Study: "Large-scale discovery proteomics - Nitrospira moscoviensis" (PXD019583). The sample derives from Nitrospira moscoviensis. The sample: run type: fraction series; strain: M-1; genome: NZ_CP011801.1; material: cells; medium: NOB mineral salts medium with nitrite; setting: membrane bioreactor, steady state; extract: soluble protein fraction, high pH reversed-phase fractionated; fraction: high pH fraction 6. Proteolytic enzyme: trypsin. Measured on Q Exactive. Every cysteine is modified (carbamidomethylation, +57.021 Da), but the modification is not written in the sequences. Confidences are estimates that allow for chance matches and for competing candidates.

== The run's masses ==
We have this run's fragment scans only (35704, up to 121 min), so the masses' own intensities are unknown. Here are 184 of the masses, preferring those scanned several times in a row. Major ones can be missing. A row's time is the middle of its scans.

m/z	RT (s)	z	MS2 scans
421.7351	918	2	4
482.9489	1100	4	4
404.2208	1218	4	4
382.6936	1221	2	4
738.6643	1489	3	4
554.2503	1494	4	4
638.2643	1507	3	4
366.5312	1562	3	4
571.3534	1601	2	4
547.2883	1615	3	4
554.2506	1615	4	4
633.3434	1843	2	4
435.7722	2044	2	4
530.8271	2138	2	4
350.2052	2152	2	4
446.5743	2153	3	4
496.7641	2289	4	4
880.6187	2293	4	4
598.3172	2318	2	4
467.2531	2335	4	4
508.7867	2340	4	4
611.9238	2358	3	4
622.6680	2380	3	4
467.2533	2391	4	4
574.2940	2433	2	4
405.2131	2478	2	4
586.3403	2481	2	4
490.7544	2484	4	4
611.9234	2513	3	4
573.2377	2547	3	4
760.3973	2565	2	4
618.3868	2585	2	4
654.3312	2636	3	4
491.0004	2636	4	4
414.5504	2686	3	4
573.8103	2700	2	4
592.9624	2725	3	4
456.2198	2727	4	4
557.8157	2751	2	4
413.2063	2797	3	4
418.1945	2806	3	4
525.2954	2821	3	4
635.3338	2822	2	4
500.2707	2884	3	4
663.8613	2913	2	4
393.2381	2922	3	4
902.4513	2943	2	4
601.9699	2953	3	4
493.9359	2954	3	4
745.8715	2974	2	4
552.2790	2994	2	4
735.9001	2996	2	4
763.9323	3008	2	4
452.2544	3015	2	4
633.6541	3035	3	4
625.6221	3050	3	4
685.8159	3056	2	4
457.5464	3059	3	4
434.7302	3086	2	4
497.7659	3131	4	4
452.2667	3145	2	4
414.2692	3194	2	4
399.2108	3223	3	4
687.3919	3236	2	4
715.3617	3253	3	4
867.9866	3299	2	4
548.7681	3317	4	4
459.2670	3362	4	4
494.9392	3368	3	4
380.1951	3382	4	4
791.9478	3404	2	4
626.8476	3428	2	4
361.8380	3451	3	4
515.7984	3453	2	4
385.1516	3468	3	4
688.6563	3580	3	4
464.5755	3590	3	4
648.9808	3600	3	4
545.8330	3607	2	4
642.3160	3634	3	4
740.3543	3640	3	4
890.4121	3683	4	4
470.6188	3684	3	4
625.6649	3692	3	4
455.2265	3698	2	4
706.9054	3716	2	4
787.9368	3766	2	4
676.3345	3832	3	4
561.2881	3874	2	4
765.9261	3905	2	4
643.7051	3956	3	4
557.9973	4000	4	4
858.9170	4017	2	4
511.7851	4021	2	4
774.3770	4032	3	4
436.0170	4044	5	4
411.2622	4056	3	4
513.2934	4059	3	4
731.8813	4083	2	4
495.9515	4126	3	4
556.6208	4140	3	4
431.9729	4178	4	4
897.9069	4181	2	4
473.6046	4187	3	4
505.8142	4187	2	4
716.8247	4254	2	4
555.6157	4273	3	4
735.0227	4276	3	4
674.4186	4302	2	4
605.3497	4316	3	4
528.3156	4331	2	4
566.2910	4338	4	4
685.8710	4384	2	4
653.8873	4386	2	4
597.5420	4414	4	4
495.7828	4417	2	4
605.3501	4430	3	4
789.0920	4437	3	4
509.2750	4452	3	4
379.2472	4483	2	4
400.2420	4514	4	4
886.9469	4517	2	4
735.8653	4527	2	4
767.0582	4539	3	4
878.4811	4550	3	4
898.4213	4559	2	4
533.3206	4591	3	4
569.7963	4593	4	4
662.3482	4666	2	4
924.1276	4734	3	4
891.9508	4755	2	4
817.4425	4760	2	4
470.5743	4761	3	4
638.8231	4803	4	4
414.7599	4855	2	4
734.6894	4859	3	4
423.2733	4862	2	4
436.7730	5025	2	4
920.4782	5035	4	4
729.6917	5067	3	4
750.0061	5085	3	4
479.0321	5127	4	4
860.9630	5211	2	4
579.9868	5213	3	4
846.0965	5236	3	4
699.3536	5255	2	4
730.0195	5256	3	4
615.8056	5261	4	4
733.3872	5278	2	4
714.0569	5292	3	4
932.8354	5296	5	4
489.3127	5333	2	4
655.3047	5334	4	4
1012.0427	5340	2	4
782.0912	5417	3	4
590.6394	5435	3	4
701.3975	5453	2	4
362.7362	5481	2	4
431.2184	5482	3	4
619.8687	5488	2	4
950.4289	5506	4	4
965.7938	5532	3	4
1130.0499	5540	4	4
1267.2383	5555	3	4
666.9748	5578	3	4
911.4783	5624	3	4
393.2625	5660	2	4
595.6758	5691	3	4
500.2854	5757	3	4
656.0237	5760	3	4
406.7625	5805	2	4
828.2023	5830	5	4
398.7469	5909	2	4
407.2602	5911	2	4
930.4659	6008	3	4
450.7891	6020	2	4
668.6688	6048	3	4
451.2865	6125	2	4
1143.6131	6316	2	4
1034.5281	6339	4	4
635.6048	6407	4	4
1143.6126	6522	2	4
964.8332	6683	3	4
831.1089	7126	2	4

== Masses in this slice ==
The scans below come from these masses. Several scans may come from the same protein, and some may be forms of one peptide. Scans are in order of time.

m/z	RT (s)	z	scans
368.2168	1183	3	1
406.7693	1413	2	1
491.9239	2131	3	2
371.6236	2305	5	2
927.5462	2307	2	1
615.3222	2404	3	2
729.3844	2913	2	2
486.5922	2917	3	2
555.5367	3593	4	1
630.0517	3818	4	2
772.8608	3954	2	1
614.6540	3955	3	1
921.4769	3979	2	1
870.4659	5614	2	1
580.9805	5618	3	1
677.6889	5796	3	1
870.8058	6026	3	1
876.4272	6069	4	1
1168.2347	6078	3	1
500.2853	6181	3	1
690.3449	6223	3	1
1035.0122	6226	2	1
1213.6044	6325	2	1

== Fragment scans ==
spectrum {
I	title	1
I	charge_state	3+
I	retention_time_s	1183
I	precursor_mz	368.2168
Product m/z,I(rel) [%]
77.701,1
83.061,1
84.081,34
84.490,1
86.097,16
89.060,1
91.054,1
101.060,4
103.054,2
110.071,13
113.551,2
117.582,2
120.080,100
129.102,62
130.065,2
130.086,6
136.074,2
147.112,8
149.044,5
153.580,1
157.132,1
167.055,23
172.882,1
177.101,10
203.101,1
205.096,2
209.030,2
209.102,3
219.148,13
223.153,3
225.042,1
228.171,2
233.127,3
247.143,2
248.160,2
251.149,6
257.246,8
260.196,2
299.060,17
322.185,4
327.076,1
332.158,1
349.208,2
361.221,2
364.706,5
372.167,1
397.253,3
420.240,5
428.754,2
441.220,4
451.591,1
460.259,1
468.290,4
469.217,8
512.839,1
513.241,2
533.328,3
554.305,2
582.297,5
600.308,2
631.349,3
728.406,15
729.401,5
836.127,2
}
Assignments:
147.112 y1
260.196 y2
397.253 y3
468.290 y4
631.349 y5
728.406 y6
364.706 y6++
428.754 y7++
247.143 b2
129.102 y1-H2O
130.086 y1-NH3
420.240 y7-NH3++
219.148 a2
209.102 internal AH
223.153 internal HL-CO
228.171 internal VK
251.149 internal HL
322.185 internal AHL
332.158 internal PYA
372.167 internal YAH
469.217 internal PYAH
582.297 internal PYAHL
84.081 K-NH3 immonium
86.097 L/I immonium
110.071 H immonium
120.080 F immonium
136.074 Y immonium
Likeliest peptide: FVKPYAHLK
Match confidence: almost certain

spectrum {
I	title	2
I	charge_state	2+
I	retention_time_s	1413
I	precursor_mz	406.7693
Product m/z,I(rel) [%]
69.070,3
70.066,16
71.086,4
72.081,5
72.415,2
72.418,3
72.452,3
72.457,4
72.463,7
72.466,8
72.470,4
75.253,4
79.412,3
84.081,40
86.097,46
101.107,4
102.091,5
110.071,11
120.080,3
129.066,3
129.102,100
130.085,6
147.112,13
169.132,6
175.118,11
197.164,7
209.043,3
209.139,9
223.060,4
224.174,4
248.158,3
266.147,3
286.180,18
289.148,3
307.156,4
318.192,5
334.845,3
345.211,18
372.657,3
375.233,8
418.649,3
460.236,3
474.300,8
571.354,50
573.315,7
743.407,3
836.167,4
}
Assignments:
175.118 y1
375.233 y3
474.300 y4
571.354 y5
286.180 y5++
224.174 b2-H2O
101.107 a1
70.066 P immonium
72.081 V immonium
84.081 K-NH3 immonium
86.097 L/I immonium
Likeliest peptide: KLPVSLR
Match confidence: almost certain

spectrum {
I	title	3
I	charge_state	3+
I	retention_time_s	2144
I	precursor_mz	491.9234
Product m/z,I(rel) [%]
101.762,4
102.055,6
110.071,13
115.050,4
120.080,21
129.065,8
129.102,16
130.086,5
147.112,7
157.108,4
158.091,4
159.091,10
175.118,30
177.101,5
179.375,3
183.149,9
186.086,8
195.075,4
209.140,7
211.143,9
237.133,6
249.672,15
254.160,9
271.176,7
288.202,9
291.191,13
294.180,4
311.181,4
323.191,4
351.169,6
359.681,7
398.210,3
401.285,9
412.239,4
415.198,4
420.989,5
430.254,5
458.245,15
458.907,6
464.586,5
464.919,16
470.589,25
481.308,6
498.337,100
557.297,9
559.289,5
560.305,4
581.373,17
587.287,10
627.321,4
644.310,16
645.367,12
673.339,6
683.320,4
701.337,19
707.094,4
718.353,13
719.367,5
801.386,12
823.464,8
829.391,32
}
Assignments:
175.118 y1
288.202 y2
401.285 y3
498.337 y4
249.672 y4++
645.367 y5
323.191 y5++
254.160 b2
311.181 b3
458.245 b4
587.287 b5
644.310 b6
701.337 b7
351.169 b7++
829.391 b8
415.198 b8++
157.108 y1-H2O
158.091 y1-NH3
271.176 y2-NH3
481.308 y4-NH3
581.373 y5-CH4SO
291.191 y5-CH4SO++
237.133 b2-NH3
683.320 b7-H2O
430.254 a4
673.339 a7
470.589 prec-CH4SO+++
115.050 internal GG
183.149 internal PL-CO
186.086 internal GQ
211.143 internal PL
102.055 E immonium
120.080 F immonium
Likeliest peptide: RPGFEGGQM(ox)PLIR
Match confidence: almost certain

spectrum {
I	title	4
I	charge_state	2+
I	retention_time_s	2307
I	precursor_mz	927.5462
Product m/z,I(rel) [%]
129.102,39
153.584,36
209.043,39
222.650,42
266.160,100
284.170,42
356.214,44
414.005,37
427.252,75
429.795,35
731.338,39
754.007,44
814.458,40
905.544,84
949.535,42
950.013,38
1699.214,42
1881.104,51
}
Assignments:
284.170 y2
905.544 y8
814.458 y15++
949.535 b9
129.102 y1-H2O
266.160 y2-H2O
Likeliest peptide: ILGTGELHKPLVIQAHK
Match confidence: about even

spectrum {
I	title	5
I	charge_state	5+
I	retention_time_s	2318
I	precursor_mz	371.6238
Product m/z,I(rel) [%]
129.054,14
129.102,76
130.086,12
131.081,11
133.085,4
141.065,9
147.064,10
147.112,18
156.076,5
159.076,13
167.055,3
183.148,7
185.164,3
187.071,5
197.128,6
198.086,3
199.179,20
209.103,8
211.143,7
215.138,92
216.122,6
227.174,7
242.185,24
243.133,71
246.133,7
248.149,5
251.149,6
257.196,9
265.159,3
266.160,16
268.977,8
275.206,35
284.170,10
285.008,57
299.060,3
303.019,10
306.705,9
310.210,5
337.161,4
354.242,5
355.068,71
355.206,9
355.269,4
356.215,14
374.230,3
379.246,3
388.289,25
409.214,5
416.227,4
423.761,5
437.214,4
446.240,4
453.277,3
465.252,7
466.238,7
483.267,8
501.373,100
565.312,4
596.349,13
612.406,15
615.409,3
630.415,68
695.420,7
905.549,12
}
Assignments:
147.112 y1
284.170 y2
355.206 y3
483.267 y4
596.349 y5
695.420 y6
905.549 y8
453.277 y8++
227.174 b2
129.102 y1-H2O
130.086 y1-NH3
266.160 y2-H2O
465.252 y4-H2O
466.238 y4-NH3
199.179 a2
Likeliest peptide: ILGTGELHKPLVIQAHK
Match confidence: highly likely

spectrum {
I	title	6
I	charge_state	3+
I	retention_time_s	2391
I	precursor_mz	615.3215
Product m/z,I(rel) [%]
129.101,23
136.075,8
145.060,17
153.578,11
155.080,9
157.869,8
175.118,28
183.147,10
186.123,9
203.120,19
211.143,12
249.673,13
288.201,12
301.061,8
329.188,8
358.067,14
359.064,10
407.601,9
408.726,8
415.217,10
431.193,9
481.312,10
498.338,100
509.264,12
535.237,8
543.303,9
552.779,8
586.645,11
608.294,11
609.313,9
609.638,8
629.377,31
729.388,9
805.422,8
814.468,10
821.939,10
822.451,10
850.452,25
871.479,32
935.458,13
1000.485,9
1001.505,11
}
Relative to scan 3, the neutral mass is about 370.19 Da heavier. The peaks in common include scan 3's y1, y2, y4 and y4++.
Assignments:
175.118 y1
288.201 y2
498.338 y4
249.673 y4++
629.377 y5
871.479 y8
729.388 y13++
821.939 y15++
850.452 y16++
145.060 b2
543.303 b6
608.294 b13++
481.312 y4-NH3
609.313 prec-H2O+++
609.638 prec-NH3+++
155.080 internal PG
183.147 internal PL-CO
186.123 internal GK
211.143 internal PL
431.193 internal PGFE
Likeliest peptide: SGGGKRPGFEGGQMPLIR
Match confidence: almost certain

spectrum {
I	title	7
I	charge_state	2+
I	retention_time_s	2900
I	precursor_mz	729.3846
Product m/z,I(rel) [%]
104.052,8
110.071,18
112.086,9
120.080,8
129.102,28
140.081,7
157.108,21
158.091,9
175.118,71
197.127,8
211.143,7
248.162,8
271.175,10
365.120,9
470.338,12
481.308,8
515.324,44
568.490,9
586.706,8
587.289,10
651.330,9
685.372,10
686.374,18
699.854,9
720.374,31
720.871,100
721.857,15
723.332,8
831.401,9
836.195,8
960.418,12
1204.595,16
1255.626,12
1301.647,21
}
Assignments:
175.118 y1
1204.595 y11
1301.647 y12
651.330 y12++
587.289 b5
960.418 b9
157.108 y1-H2O
158.091 y1-NH3
271.175 y2-NH3
481.308 y4-NH3
720.374 prec-H2O++
720.871 prec-NH3++
211.143 internal PL
104.052 M immonium
112.086 R-NH3 immonium
120.080 F immonium
Likeliest peptide: RPGFEGGQMPLIR
Match confidence: highly likely

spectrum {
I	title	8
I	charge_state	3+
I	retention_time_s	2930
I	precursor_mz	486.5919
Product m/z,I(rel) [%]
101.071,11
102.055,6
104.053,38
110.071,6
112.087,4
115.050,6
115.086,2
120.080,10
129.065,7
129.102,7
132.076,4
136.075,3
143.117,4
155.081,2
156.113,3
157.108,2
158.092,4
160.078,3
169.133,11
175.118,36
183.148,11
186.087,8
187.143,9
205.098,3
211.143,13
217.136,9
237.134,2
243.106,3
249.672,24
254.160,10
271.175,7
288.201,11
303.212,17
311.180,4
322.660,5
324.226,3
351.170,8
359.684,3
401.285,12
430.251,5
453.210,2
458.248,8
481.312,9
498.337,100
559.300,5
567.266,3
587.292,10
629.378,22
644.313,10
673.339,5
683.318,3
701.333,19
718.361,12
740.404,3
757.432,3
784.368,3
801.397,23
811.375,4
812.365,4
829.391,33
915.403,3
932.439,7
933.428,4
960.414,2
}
Against scan 3, this peptide measures about 15.99 Da lighter. The peaks in common include scan 3's b7, b7++, b8, y1, y2, y3, y4 and y4++. Moved by the same mass: that scan's y5 to 629.378.
Assignments:
175.118 y1
288.201 y2
401.285 y3
498.337 y4
249.672 y4++
629.378 y5
757.432 y6
254.160 b2
311.180 b3
458.248 b4
587.292 b5
644.313 b6
322.660 b6++
701.333 b7
351.170 b7++
829.391 b8
157.108 y1-H2O
158.092 y1-NH3
271.175 y2-NH3
481.312 y4-NH3
740.404 y6-NH3
237.134 b2-NH3
683.318 b7-H2O
811.375 b8-H2O
812.365 b8-NH3
430.251 a4
559.300 a5
673.339 a7
801.397 a8
115.050 internal GG
155.081 internal PG
183.148 internal PL-CO
186.087 internal GQ
205.098 internal GF
211.143 internal PL
243.106 internal GGQ
324.226 internal PLI
101.071 Q immonium
102.055 E immonium
104.053 M immonium
112.087 R-NH3 immonium
120.080 F immonium
Likeliest peptide: RPGFEGGQMPLIR
Match confidence: almost certain

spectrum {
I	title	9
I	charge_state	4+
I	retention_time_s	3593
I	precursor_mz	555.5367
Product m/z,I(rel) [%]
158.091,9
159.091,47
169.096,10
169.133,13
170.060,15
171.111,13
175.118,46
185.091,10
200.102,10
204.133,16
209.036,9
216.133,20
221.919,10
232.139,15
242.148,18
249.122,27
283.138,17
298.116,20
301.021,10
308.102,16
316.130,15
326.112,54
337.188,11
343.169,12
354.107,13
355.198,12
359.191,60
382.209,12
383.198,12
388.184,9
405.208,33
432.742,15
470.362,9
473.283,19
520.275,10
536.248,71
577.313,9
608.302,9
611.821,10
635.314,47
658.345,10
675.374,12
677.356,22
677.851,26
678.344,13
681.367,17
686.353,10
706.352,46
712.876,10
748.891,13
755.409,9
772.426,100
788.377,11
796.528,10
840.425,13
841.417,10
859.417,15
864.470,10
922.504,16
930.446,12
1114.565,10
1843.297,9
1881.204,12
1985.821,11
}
Assignments:
175.118 y1
405.208 y3
536.248 y4
635.314 y5
706.352 y6
200.102 b2
686.353 b14++
158.091 y1-NH3
388.184 y3-NH3
283.138 b3-H2O
382.209 b4-H2O
520.275 b11-H2O++
677.356 b14-H2O++
677.851 b14-NH3++
712.876 b15-H2O++
242.148 internal AAV
Likeliest peptide: QATVIAAGHHALSNAAAVMTER
Match confidence: highly likely

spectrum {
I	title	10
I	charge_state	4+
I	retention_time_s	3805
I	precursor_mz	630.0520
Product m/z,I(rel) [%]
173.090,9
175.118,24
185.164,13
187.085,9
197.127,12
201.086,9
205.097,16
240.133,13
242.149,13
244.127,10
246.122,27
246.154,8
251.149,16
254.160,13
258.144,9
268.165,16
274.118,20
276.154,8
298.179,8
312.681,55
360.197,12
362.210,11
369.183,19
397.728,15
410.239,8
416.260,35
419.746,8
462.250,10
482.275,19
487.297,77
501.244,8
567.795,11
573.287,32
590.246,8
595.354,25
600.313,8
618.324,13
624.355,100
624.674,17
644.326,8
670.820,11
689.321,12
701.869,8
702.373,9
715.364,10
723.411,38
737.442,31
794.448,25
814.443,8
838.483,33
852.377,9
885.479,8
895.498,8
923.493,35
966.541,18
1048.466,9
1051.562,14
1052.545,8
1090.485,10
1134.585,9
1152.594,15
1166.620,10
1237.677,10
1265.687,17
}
Assignments: -
Likeliest peptide: not identified
A peptide near this m/z would explain some peaks: RPDLLQAEQTLHAAVAR, 3+, precursor 630.35. Ions: y1 175.118, y2 246.154, b2 254.160, y4 416.260, b4 482.275, y5 487.297, b5 595.354, y6 624.355, b6 723.411, y7 737.442, b7 794.448, b8 923.493, b10 1152.594, y11 1166.620, b11 1265.687

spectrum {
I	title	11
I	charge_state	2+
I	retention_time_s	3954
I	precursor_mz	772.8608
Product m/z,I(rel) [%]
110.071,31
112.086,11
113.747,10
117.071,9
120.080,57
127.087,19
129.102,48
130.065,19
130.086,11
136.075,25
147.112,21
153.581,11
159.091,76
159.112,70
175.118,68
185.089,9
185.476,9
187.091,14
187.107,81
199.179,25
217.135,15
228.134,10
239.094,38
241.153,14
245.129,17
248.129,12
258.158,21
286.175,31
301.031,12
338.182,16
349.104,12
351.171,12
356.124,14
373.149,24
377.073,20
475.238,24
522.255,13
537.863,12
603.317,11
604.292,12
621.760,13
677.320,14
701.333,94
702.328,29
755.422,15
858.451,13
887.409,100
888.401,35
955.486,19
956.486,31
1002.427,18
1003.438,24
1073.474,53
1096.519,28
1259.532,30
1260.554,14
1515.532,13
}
Assignments:
175.118 y1
338.182 y2
475.238 y3
701.333 y5
887.409 y6
1073.474 y8
187.107 b2
286.175 b3
159.112 a2
373.149 internal WAD
110.071 H immonium
112.086 R-NH3 immonium
136.075 Y immonium
159.091 W immonium
Likeliest peptide: SVVWADWPEHYR
Match confidence: almost certain

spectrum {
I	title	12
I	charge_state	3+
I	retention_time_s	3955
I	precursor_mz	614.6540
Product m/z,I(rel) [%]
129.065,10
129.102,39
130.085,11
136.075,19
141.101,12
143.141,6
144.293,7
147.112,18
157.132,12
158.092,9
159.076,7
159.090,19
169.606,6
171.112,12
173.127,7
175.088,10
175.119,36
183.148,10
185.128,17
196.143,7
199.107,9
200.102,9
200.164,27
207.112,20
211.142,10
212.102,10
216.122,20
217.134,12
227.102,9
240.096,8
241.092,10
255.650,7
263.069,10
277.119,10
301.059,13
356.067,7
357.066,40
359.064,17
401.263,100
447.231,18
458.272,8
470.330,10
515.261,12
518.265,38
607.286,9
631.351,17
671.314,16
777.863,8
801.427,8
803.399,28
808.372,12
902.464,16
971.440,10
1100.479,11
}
Assignments:
175.119 y1
447.231 y4
518.265 y5
631.351 y6
803.399 y8
902.464 y9
185.128 b2
515.261 b5
158.092 y1-NH3
157.132 a2
Likeliest peptide: IAMAQINPTVGDIAGNTR
Match confidence: highly likely

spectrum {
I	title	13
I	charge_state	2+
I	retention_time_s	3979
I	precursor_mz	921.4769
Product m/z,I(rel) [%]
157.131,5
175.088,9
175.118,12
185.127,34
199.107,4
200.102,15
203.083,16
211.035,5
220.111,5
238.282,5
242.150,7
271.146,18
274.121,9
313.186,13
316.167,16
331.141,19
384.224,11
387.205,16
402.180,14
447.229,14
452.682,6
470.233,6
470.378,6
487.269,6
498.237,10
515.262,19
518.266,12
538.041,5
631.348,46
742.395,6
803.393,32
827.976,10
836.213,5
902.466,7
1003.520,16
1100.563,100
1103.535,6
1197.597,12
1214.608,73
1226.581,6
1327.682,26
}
Same neutral mass as scan 12, in a different charge state and at about the same time. Shared peaks include scan 12's b2, b5, y1, y4, y5, y6, y8 and y9.
Assignments:
175.118 y1
447.229 y4
518.266 y5
631.348 y6
803.393 y8
902.466 y9
1003.520 y10
1100.563 y11
1214.608 y12
1327.682 y13
185.127 b2
316.167 b3
387.205 b4
515.262 b5
742.395 b7
498.237 b5-NH3
157.131 a2
487.269 a5
175.088 internal AM-CO
199.107 internal PT
200.102 internal AQ
203.083 internal AM
242.150 internal QI
274.121 internal AMA
313.186 internal AQI
331.141 internal MAQ
402.180 internal AMAQ
Likeliest peptide: IAMAQINPTVGDIAGNTR
Match confidence: almost certain

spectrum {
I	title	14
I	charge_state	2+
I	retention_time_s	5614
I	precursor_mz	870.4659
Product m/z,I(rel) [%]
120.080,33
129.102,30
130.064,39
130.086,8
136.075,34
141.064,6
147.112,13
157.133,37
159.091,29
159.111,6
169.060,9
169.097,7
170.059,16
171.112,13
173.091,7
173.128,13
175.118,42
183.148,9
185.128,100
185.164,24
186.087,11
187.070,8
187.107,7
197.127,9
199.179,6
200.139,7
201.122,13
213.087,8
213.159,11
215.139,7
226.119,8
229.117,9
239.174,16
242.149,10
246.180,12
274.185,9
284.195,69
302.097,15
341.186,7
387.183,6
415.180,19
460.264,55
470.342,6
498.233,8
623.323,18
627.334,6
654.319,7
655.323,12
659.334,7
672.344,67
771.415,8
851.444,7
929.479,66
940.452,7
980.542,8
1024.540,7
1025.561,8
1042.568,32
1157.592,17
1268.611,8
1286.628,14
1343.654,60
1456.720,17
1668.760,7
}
Assignments:
175.118 y1
274.185 y2
460.264 y3
672.344 y5
771.415 y6
929.479 y8
1042.568 y9
1157.592 y10
1286.628 y11
1343.654 y12
1456.720 y13
185.128 b2
284.195 b3
655.323 y5-NH3
1024.540 y9-H2O
1268.611 y11-H2O
157.133 a2
169.060 internal GE-H2O
171.112 internal IG
173.128 internal TV-CO
185.164 internal LV-CO
187.070 internal GE
197.127 internal VP
201.122 internal TV
213.087 internal PD
213.159 internal LV
229.117 internal DL
302.097 internal GED
387.183 internal DLGT
415.180 internal IGED
498.233 internal VPDW
159.091 W immonium
Likeliest peptide: ALVIGEDLGTVPDWVR
Match confidence: almost certain

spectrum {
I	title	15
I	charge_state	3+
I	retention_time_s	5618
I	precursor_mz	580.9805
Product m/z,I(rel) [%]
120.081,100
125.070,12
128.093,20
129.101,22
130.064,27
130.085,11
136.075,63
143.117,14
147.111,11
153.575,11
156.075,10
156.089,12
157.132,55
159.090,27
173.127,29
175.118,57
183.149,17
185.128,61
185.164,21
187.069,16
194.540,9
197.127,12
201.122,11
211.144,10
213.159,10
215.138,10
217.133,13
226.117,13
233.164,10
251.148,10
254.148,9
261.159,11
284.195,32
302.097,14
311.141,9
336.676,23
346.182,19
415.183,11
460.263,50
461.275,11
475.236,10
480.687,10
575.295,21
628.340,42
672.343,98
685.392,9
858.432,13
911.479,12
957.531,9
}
Assignments:
175.118 y1
460.263 y3
575.295 y4
672.343 y5
336.676 y5++
185.128 b2
284.195 b3
157.132 a2
302.097 internal GED
415.183 internal IGED
159.090 W immonium
Likeliest peptide: ALVIGEDLGTVPDWVR isolated at M+1
Match confidence: highly likely

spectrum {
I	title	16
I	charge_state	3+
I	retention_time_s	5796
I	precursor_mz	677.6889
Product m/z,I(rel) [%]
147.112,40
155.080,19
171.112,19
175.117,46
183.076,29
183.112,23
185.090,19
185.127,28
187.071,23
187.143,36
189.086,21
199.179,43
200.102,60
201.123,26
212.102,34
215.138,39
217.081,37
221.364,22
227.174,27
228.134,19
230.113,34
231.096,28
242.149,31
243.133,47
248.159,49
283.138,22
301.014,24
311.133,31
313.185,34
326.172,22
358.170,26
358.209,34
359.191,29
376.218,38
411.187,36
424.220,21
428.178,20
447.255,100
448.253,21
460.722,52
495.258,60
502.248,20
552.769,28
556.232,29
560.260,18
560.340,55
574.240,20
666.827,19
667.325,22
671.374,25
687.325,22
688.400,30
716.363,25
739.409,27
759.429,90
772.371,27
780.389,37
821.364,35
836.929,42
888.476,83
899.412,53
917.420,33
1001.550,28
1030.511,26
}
Assignments:
147.112 y1
248.159 y2
376.218 y3
447.255 y4
560.340 y5
688.400 y6
759.429 y7
888.476 y8
1001.550 y9
217.081 b2
574.240 b5
687.325 b6
917.420 b8
1030.511 b9
358.209 y3-H2O
359.191 y3-NH3
671.374 y6-NH3
428.178 b4-H2O
556.232 b5-H2O
899.412 b8-H2O
189.086 a2
313.185 internal AQL
358.170 internal TQQ
Likeliest peptide: SETQQLTELLEAQLAQTK
Match confidence: almost certain

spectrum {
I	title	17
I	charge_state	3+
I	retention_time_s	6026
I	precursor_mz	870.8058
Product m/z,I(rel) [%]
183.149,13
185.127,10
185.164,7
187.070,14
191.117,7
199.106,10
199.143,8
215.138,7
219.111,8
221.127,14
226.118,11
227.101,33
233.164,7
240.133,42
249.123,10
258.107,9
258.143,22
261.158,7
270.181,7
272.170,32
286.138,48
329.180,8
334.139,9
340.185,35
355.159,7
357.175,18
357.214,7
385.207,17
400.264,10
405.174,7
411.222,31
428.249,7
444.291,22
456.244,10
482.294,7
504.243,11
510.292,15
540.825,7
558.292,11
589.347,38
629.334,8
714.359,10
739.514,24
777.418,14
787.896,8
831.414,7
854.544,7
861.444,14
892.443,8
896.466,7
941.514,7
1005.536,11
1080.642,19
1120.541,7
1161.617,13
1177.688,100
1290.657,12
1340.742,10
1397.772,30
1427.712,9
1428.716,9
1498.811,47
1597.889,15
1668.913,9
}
Assignments:
272.170 y2
400.264 y3
739.514 y6
854.544 y7
1080.642 y9
540.825 y9++
1177.688 y10
589.347 y10++
1340.742 y11
1397.772 y12
1498.811 y13
1597.889 y14
1668.913 y15
187.070 b2
286.138 b3
385.207 b4
456.244 b5
1161.617 b22-NH3++
258.143 a3
357.214 a4
428.249 a5
185.127 internal LA
191.117 internal AF-CO
199.106 internal PE-CO
199.143 internal VV
219.111 internal AF
227.101 internal PE
270.181 internal VVA
329.180 internal AVTG
340.185 internal PEL
411.222 internal PELA
510.292 internal PELAV
Likeliest peptide: ADVVAFPELAVTGYPPEDLLLKPR
Match confidence: almost certain

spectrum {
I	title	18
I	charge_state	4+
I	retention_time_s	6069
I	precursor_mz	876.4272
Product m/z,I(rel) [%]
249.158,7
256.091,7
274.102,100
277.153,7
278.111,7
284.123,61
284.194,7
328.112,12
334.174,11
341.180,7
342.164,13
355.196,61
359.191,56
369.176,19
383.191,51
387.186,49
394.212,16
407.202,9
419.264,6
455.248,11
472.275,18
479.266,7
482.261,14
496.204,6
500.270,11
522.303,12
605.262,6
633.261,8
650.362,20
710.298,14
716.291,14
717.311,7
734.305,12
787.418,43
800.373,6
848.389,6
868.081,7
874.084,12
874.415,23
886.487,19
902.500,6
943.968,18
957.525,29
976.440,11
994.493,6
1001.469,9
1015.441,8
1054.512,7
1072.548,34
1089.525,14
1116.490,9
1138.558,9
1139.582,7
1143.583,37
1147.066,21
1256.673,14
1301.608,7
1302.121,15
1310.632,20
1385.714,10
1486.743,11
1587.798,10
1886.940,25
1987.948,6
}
Assignments:
522.303 y4
650.362 y5
787.418 y6
394.212 y6++
886.487 y7
957.525 y8
479.266 y8++
1072.548 y9
1143.583 y10
1256.673 y11
1385.714 y12
1486.743 y13
1587.798 y14
1886.940 y17
943.968 y17++
994.493 y18++
1147.066 y21++
1310.632 y24++
874.084 y24+++
1001.469 y28+++
274.102 b3
387.186 b4
500.270 b5
1054.512 y19-NH3++
1089.525 y20-H2O++
1138.558 y21-NH3++
1301.608 y24-H2O++
1302.121 y24-NH3++
256.091 b3-H2O
369.176 b4-H2O
482.261 b5-H2O
359.191 a4
472.275 a5
249.158 internal YL-CO
277.153 internal YL
284.123 internal PEG
284.194 internal GLL
328.112 internal PDD
383.191 internal PEGV
407.202 internal PAHT
496.204 internal PDDPA
633.261 internal PDDPAH
874.415 y24+++ 13C
Likeliest peptide: SEGLLPEGVPDDPAHTPAMTTELADAVHQYLAR isolated at M+1
Match confidence: almost certain

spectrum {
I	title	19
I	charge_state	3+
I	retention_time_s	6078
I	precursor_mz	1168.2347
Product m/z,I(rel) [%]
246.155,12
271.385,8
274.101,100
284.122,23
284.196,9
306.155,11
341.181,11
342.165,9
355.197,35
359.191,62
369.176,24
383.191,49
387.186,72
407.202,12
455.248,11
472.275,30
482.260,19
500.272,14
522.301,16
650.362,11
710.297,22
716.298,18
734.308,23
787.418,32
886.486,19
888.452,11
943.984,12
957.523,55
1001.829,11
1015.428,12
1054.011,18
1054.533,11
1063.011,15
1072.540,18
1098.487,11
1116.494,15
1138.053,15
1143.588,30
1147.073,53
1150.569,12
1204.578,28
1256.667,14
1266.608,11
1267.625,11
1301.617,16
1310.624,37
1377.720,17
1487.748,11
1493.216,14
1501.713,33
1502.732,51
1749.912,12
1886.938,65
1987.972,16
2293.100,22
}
Assignments:
246.155 y2
522.301 y4
650.362 y5
787.418 y6
886.486 y7
957.523 y8
1072.540 y9
1143.588 y10
1256.667 y11
1886.938 y17
943.984 y17++
1987.972 y18
1063.011 y19++
2293.100 y21
1147.073 y21++
1204.578 y22++
1310.624 y24++
1501.713 y28++
274.101 b3
387.186 b4
500.272 b5
1054.533 y9-H2O
1054.011 y19-H2O++
1138.053 y21-H2O++
1301.617 y24-H2O++
1493.216 y28-NH3++
369.176 b4-H2O
482.260 b5-H2O
359.191 a4
472.275 a5
284.122 internal PEG
284.196 internal GLL
306.155 internal PAH
383.191 internal PEGV
407.202 internal PAHT
Likeliest peptide: SEGLLPEGVPDDPAHTPAMTTELADAVHQYLAR isolated at M+1
Match confidence: almost certain

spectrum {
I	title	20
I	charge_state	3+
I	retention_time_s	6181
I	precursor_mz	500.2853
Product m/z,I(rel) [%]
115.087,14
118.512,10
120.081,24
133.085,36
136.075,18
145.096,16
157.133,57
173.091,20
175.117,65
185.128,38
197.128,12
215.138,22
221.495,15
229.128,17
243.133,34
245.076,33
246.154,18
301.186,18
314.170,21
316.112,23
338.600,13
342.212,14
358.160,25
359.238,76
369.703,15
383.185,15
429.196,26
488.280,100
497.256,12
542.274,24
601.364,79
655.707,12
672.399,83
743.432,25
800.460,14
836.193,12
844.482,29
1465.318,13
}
Assignments:
175.117 y1
246.154 y2
359.238 y3
488.280 y4
601.364 y5
301.186 y5++
672.399 y6
743.432 y7
844.482 y8
185.128 b2
429.196 b4
542.274 b5
229.128 y2-NH3
342.212 y3-NH3
157.133 a2
145.096 internal TA-CO
173.091 internal TA
197.128 internal LT-H2O
215.138 internal LT
243.133 internal EL
245.076 internal DE
314.170 internal ALE
316.112 internal ADE
358.160 internal DEL
Likeliest peptide: LADELLTAALELAR
Match confidence: almost certain

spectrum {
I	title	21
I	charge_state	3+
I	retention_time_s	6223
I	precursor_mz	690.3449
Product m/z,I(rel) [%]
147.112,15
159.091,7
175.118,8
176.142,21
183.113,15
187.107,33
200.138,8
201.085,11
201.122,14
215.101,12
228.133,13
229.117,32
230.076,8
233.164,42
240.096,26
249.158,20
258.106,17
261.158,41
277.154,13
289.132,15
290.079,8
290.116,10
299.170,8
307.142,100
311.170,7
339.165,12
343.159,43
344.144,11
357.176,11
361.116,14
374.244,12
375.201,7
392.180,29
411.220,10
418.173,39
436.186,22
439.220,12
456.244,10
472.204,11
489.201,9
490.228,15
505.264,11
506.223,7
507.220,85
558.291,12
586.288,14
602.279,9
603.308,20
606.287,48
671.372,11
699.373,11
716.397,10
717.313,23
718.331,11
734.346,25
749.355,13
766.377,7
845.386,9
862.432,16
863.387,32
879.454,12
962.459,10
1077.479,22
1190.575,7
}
Assignments:
147.112 y1
307.142 y2
436.186 y3
507.220 y4
606.287 y5
734.346 y6
863.387 y7
962.459 y8
1077.479 y9
1190.575 y10
261.158 b2
374.244 b3
603.308 b5
716.397 b6
879.454 b7
289.132 y2-H2O
290.116 y2-NH3
418.173 y3-H2O
717.313 y6-NH3
845.386 y7-H2O
586.288 b5-NH3
699.373 b6-NH3
862.432 b7-NH3
233.164 a2
187.107 internal DV-CO
200.138 internal LN-CO
201.085 internal AE
201.122 internal DL-CO
215.101 internal DV
228.133 internal LN
229.117 internal DL
230.076 internal ND
240.096 internal EQ-H2O
249.158 internal LY-CO
258.106 internal EQ
277.154 internal LY
290.079 internal EC
299.170 internal QVA
339.165 internal VEQ-H2O
343.159 internal LND
344.144 internal DVE
357.176 internal VEQ
361.116 internal AEC
375.201 internal FLN
392.180 internal DLY
456.244 internal LNDL
472.204 internal DVEQ
490.228 internal FLND
505.264 internal DLYI
506.223 internal NDLY
Likeliest peptide: LFLNDLYIDVEQVAECK
Match confidence: almost certain

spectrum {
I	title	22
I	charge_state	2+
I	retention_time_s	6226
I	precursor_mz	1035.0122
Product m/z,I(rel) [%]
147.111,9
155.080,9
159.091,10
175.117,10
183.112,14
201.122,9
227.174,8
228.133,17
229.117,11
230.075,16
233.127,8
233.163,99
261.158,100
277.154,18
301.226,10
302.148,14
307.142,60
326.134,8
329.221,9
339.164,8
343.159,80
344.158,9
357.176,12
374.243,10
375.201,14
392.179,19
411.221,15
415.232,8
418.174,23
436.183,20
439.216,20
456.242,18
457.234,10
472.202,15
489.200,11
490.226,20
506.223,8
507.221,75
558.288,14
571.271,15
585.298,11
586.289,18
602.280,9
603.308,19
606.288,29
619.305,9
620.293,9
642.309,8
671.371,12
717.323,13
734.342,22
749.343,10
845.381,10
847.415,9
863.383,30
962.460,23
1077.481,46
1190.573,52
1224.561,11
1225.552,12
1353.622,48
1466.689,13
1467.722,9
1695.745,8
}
Same neutral mass as scan 21, in a different charge state and at about the same time. The peaks in common include that scan's y3, y4, y5, y6, y7, y8, y9 and y10.
Assignments:
147.111 y1
307.142 y2
436.183 y3
507.221 y4
606.288 y5
734.342 y6
863.383 y7
962.460 y8
1077.481 y9
1190.573 y10
1353.622 y11
1466.689 y12
261.158 b2
374.243 b3
603.308 b5
418.174 y3-H2O
717.323 y6-NH3
845.381 y7-H2O
585.298 b5-H2O
586.289 b5-NH3
233.163 a2
201.122 internal DL-CO
228.133 internal LN
229.117 internal DL
230.075 internal ND
277.154 internal LY
339.164 internal VEQ-H2O
343.159 internal LND
357.176 internal VEQ
375.201 internal FLN
392.179 internal DLY
456.242 internal LNDL
472.202 internal DVEQ
490.226 internal FLND
506.223 internal NDLY
Likeliest peptide: LFLNDLYIDVEQVAECK
Match confidence: almost certain

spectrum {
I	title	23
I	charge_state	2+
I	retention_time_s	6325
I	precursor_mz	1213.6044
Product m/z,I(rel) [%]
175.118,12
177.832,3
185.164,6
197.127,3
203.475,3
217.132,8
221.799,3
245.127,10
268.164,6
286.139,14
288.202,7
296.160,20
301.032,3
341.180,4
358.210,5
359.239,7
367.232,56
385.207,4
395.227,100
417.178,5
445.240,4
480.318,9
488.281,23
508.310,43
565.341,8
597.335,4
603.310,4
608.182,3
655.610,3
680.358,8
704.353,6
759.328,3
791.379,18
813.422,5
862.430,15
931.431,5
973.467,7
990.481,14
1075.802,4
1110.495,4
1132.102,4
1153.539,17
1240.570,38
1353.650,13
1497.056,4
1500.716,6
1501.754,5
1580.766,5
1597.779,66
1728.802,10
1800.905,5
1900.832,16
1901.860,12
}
Assignments:
175.118 y1
288.202 y2
359.239 y3
488.281 y4
603.310 y5
704.353 y6
791.379 y7
862.430 y8
990.481 y9
1153.539 y10
1240.570 y11
1353.650 y12
1500.716 y13
1597.779 y14
1728.802 y15
1900.832 y17
973.467 y9-NH3
1580.766 y14-NH3
296.160 b3-NH3
395.227 b4-NH3
508.310 b5-NH3
565.341 b6-NH3
680.358 b7-NH3
217.132 internal PF-CO
245.127 internal PF
286.139 internal IGD
358.210 internal PFL
385.207 internal VIGD
417.178 internal IGDM
445.240 internal PFLS
Likeliest peptide: QALVIGDMPFLSYQASTDEALR isolated at M+1
Match confidence: highly likely

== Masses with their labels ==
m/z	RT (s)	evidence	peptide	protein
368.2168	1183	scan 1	FVKPYAHLK	panB
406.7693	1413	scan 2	KLPVSLR	malQ
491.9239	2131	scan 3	RPGFEGGQM(ox)PLIR	rplO
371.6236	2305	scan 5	ILGTGELHKPLVIQAHK	rplO
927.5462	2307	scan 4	ILGTGELHKPLVIQAHK (uncertain)	rplO, if the peptide is right
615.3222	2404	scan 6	SGGGKRPGFEGGQMPLIR	rplO
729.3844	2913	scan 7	RPGFEGGQMPLIR	rplO
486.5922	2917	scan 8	RPGFEGGQMPLIR	rplO
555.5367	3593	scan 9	QATVIAAGHHALSNAAAVMTER	nadE
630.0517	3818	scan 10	unassigned	-
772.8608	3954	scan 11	SVVWADWPEHYR	malQ
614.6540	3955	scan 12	IAMAQINPTVGDIAGNTR	nadE
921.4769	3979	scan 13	IAMAQINPTVGDIAGNTR	nadE
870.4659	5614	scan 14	ALVIGEDLGTVPDWVR	malQ
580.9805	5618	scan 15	ALVIGEDLGTVPDWVR isolated at M+1	malQ
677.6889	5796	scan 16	SETQQLTELLEAQLAQTK	Lipoprotein (A0A0K2GGL1)
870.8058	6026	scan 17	ADVVAFPELAVTGYPPEDLLLKPR	nadE
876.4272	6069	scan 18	SEGLLPEGVPDDPAHTPAMTTELADAVHQYLAR isolated at M+1	malQ
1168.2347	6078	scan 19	SEGLLPEGVPDDPAHTPAMTTELADAVHQYLAR isolated at M+1	malQ
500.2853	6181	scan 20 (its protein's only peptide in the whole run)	LADELLTAALELAR	coaBC (rests on one peptide)
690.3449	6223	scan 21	LFLNDLYIDVEQVAECK	malQ
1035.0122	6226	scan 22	LFLNDLYIDVEQVAECK	malQ
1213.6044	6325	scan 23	QALVIGDMPFLSYQASTDEALR isolated at M+1	panB

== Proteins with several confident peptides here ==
- Scans 1 and 23: 2 peptides of 3-methyl-2-oxobutanoate hydroxymethyltransferase (panB, A0A0K2G807). These scans cover residues 74-95 and 226-234 of its 261 residues.
- Scans 2, 11, 14, 15, 18, 19, 21 and 22: 5 peptides of 4-alpha-glucanotransferase (malQ, A0A0K2G9G5). These scans cover residues 254-270, 370-381, 549-564, 654-686 and 721-727 of its 749 residues.
- Scans 3, 5, 6, 7 and 8: 3 peptides of Large ribosomal subunit protein uL15 (rplO, A0A0K2G9M5). These scans cover residues 42-59 and 111-127 of its 149 residues. Scan 4 may belong here too.
- Scans 9, 12, 13 and 17: 3 peptides of Glutamine-dependent NAD(+) synthetase (nadE, A0A0K2G9R3). These scans cover residues 6-23, 37-60 and 98-119 of its 590 residues.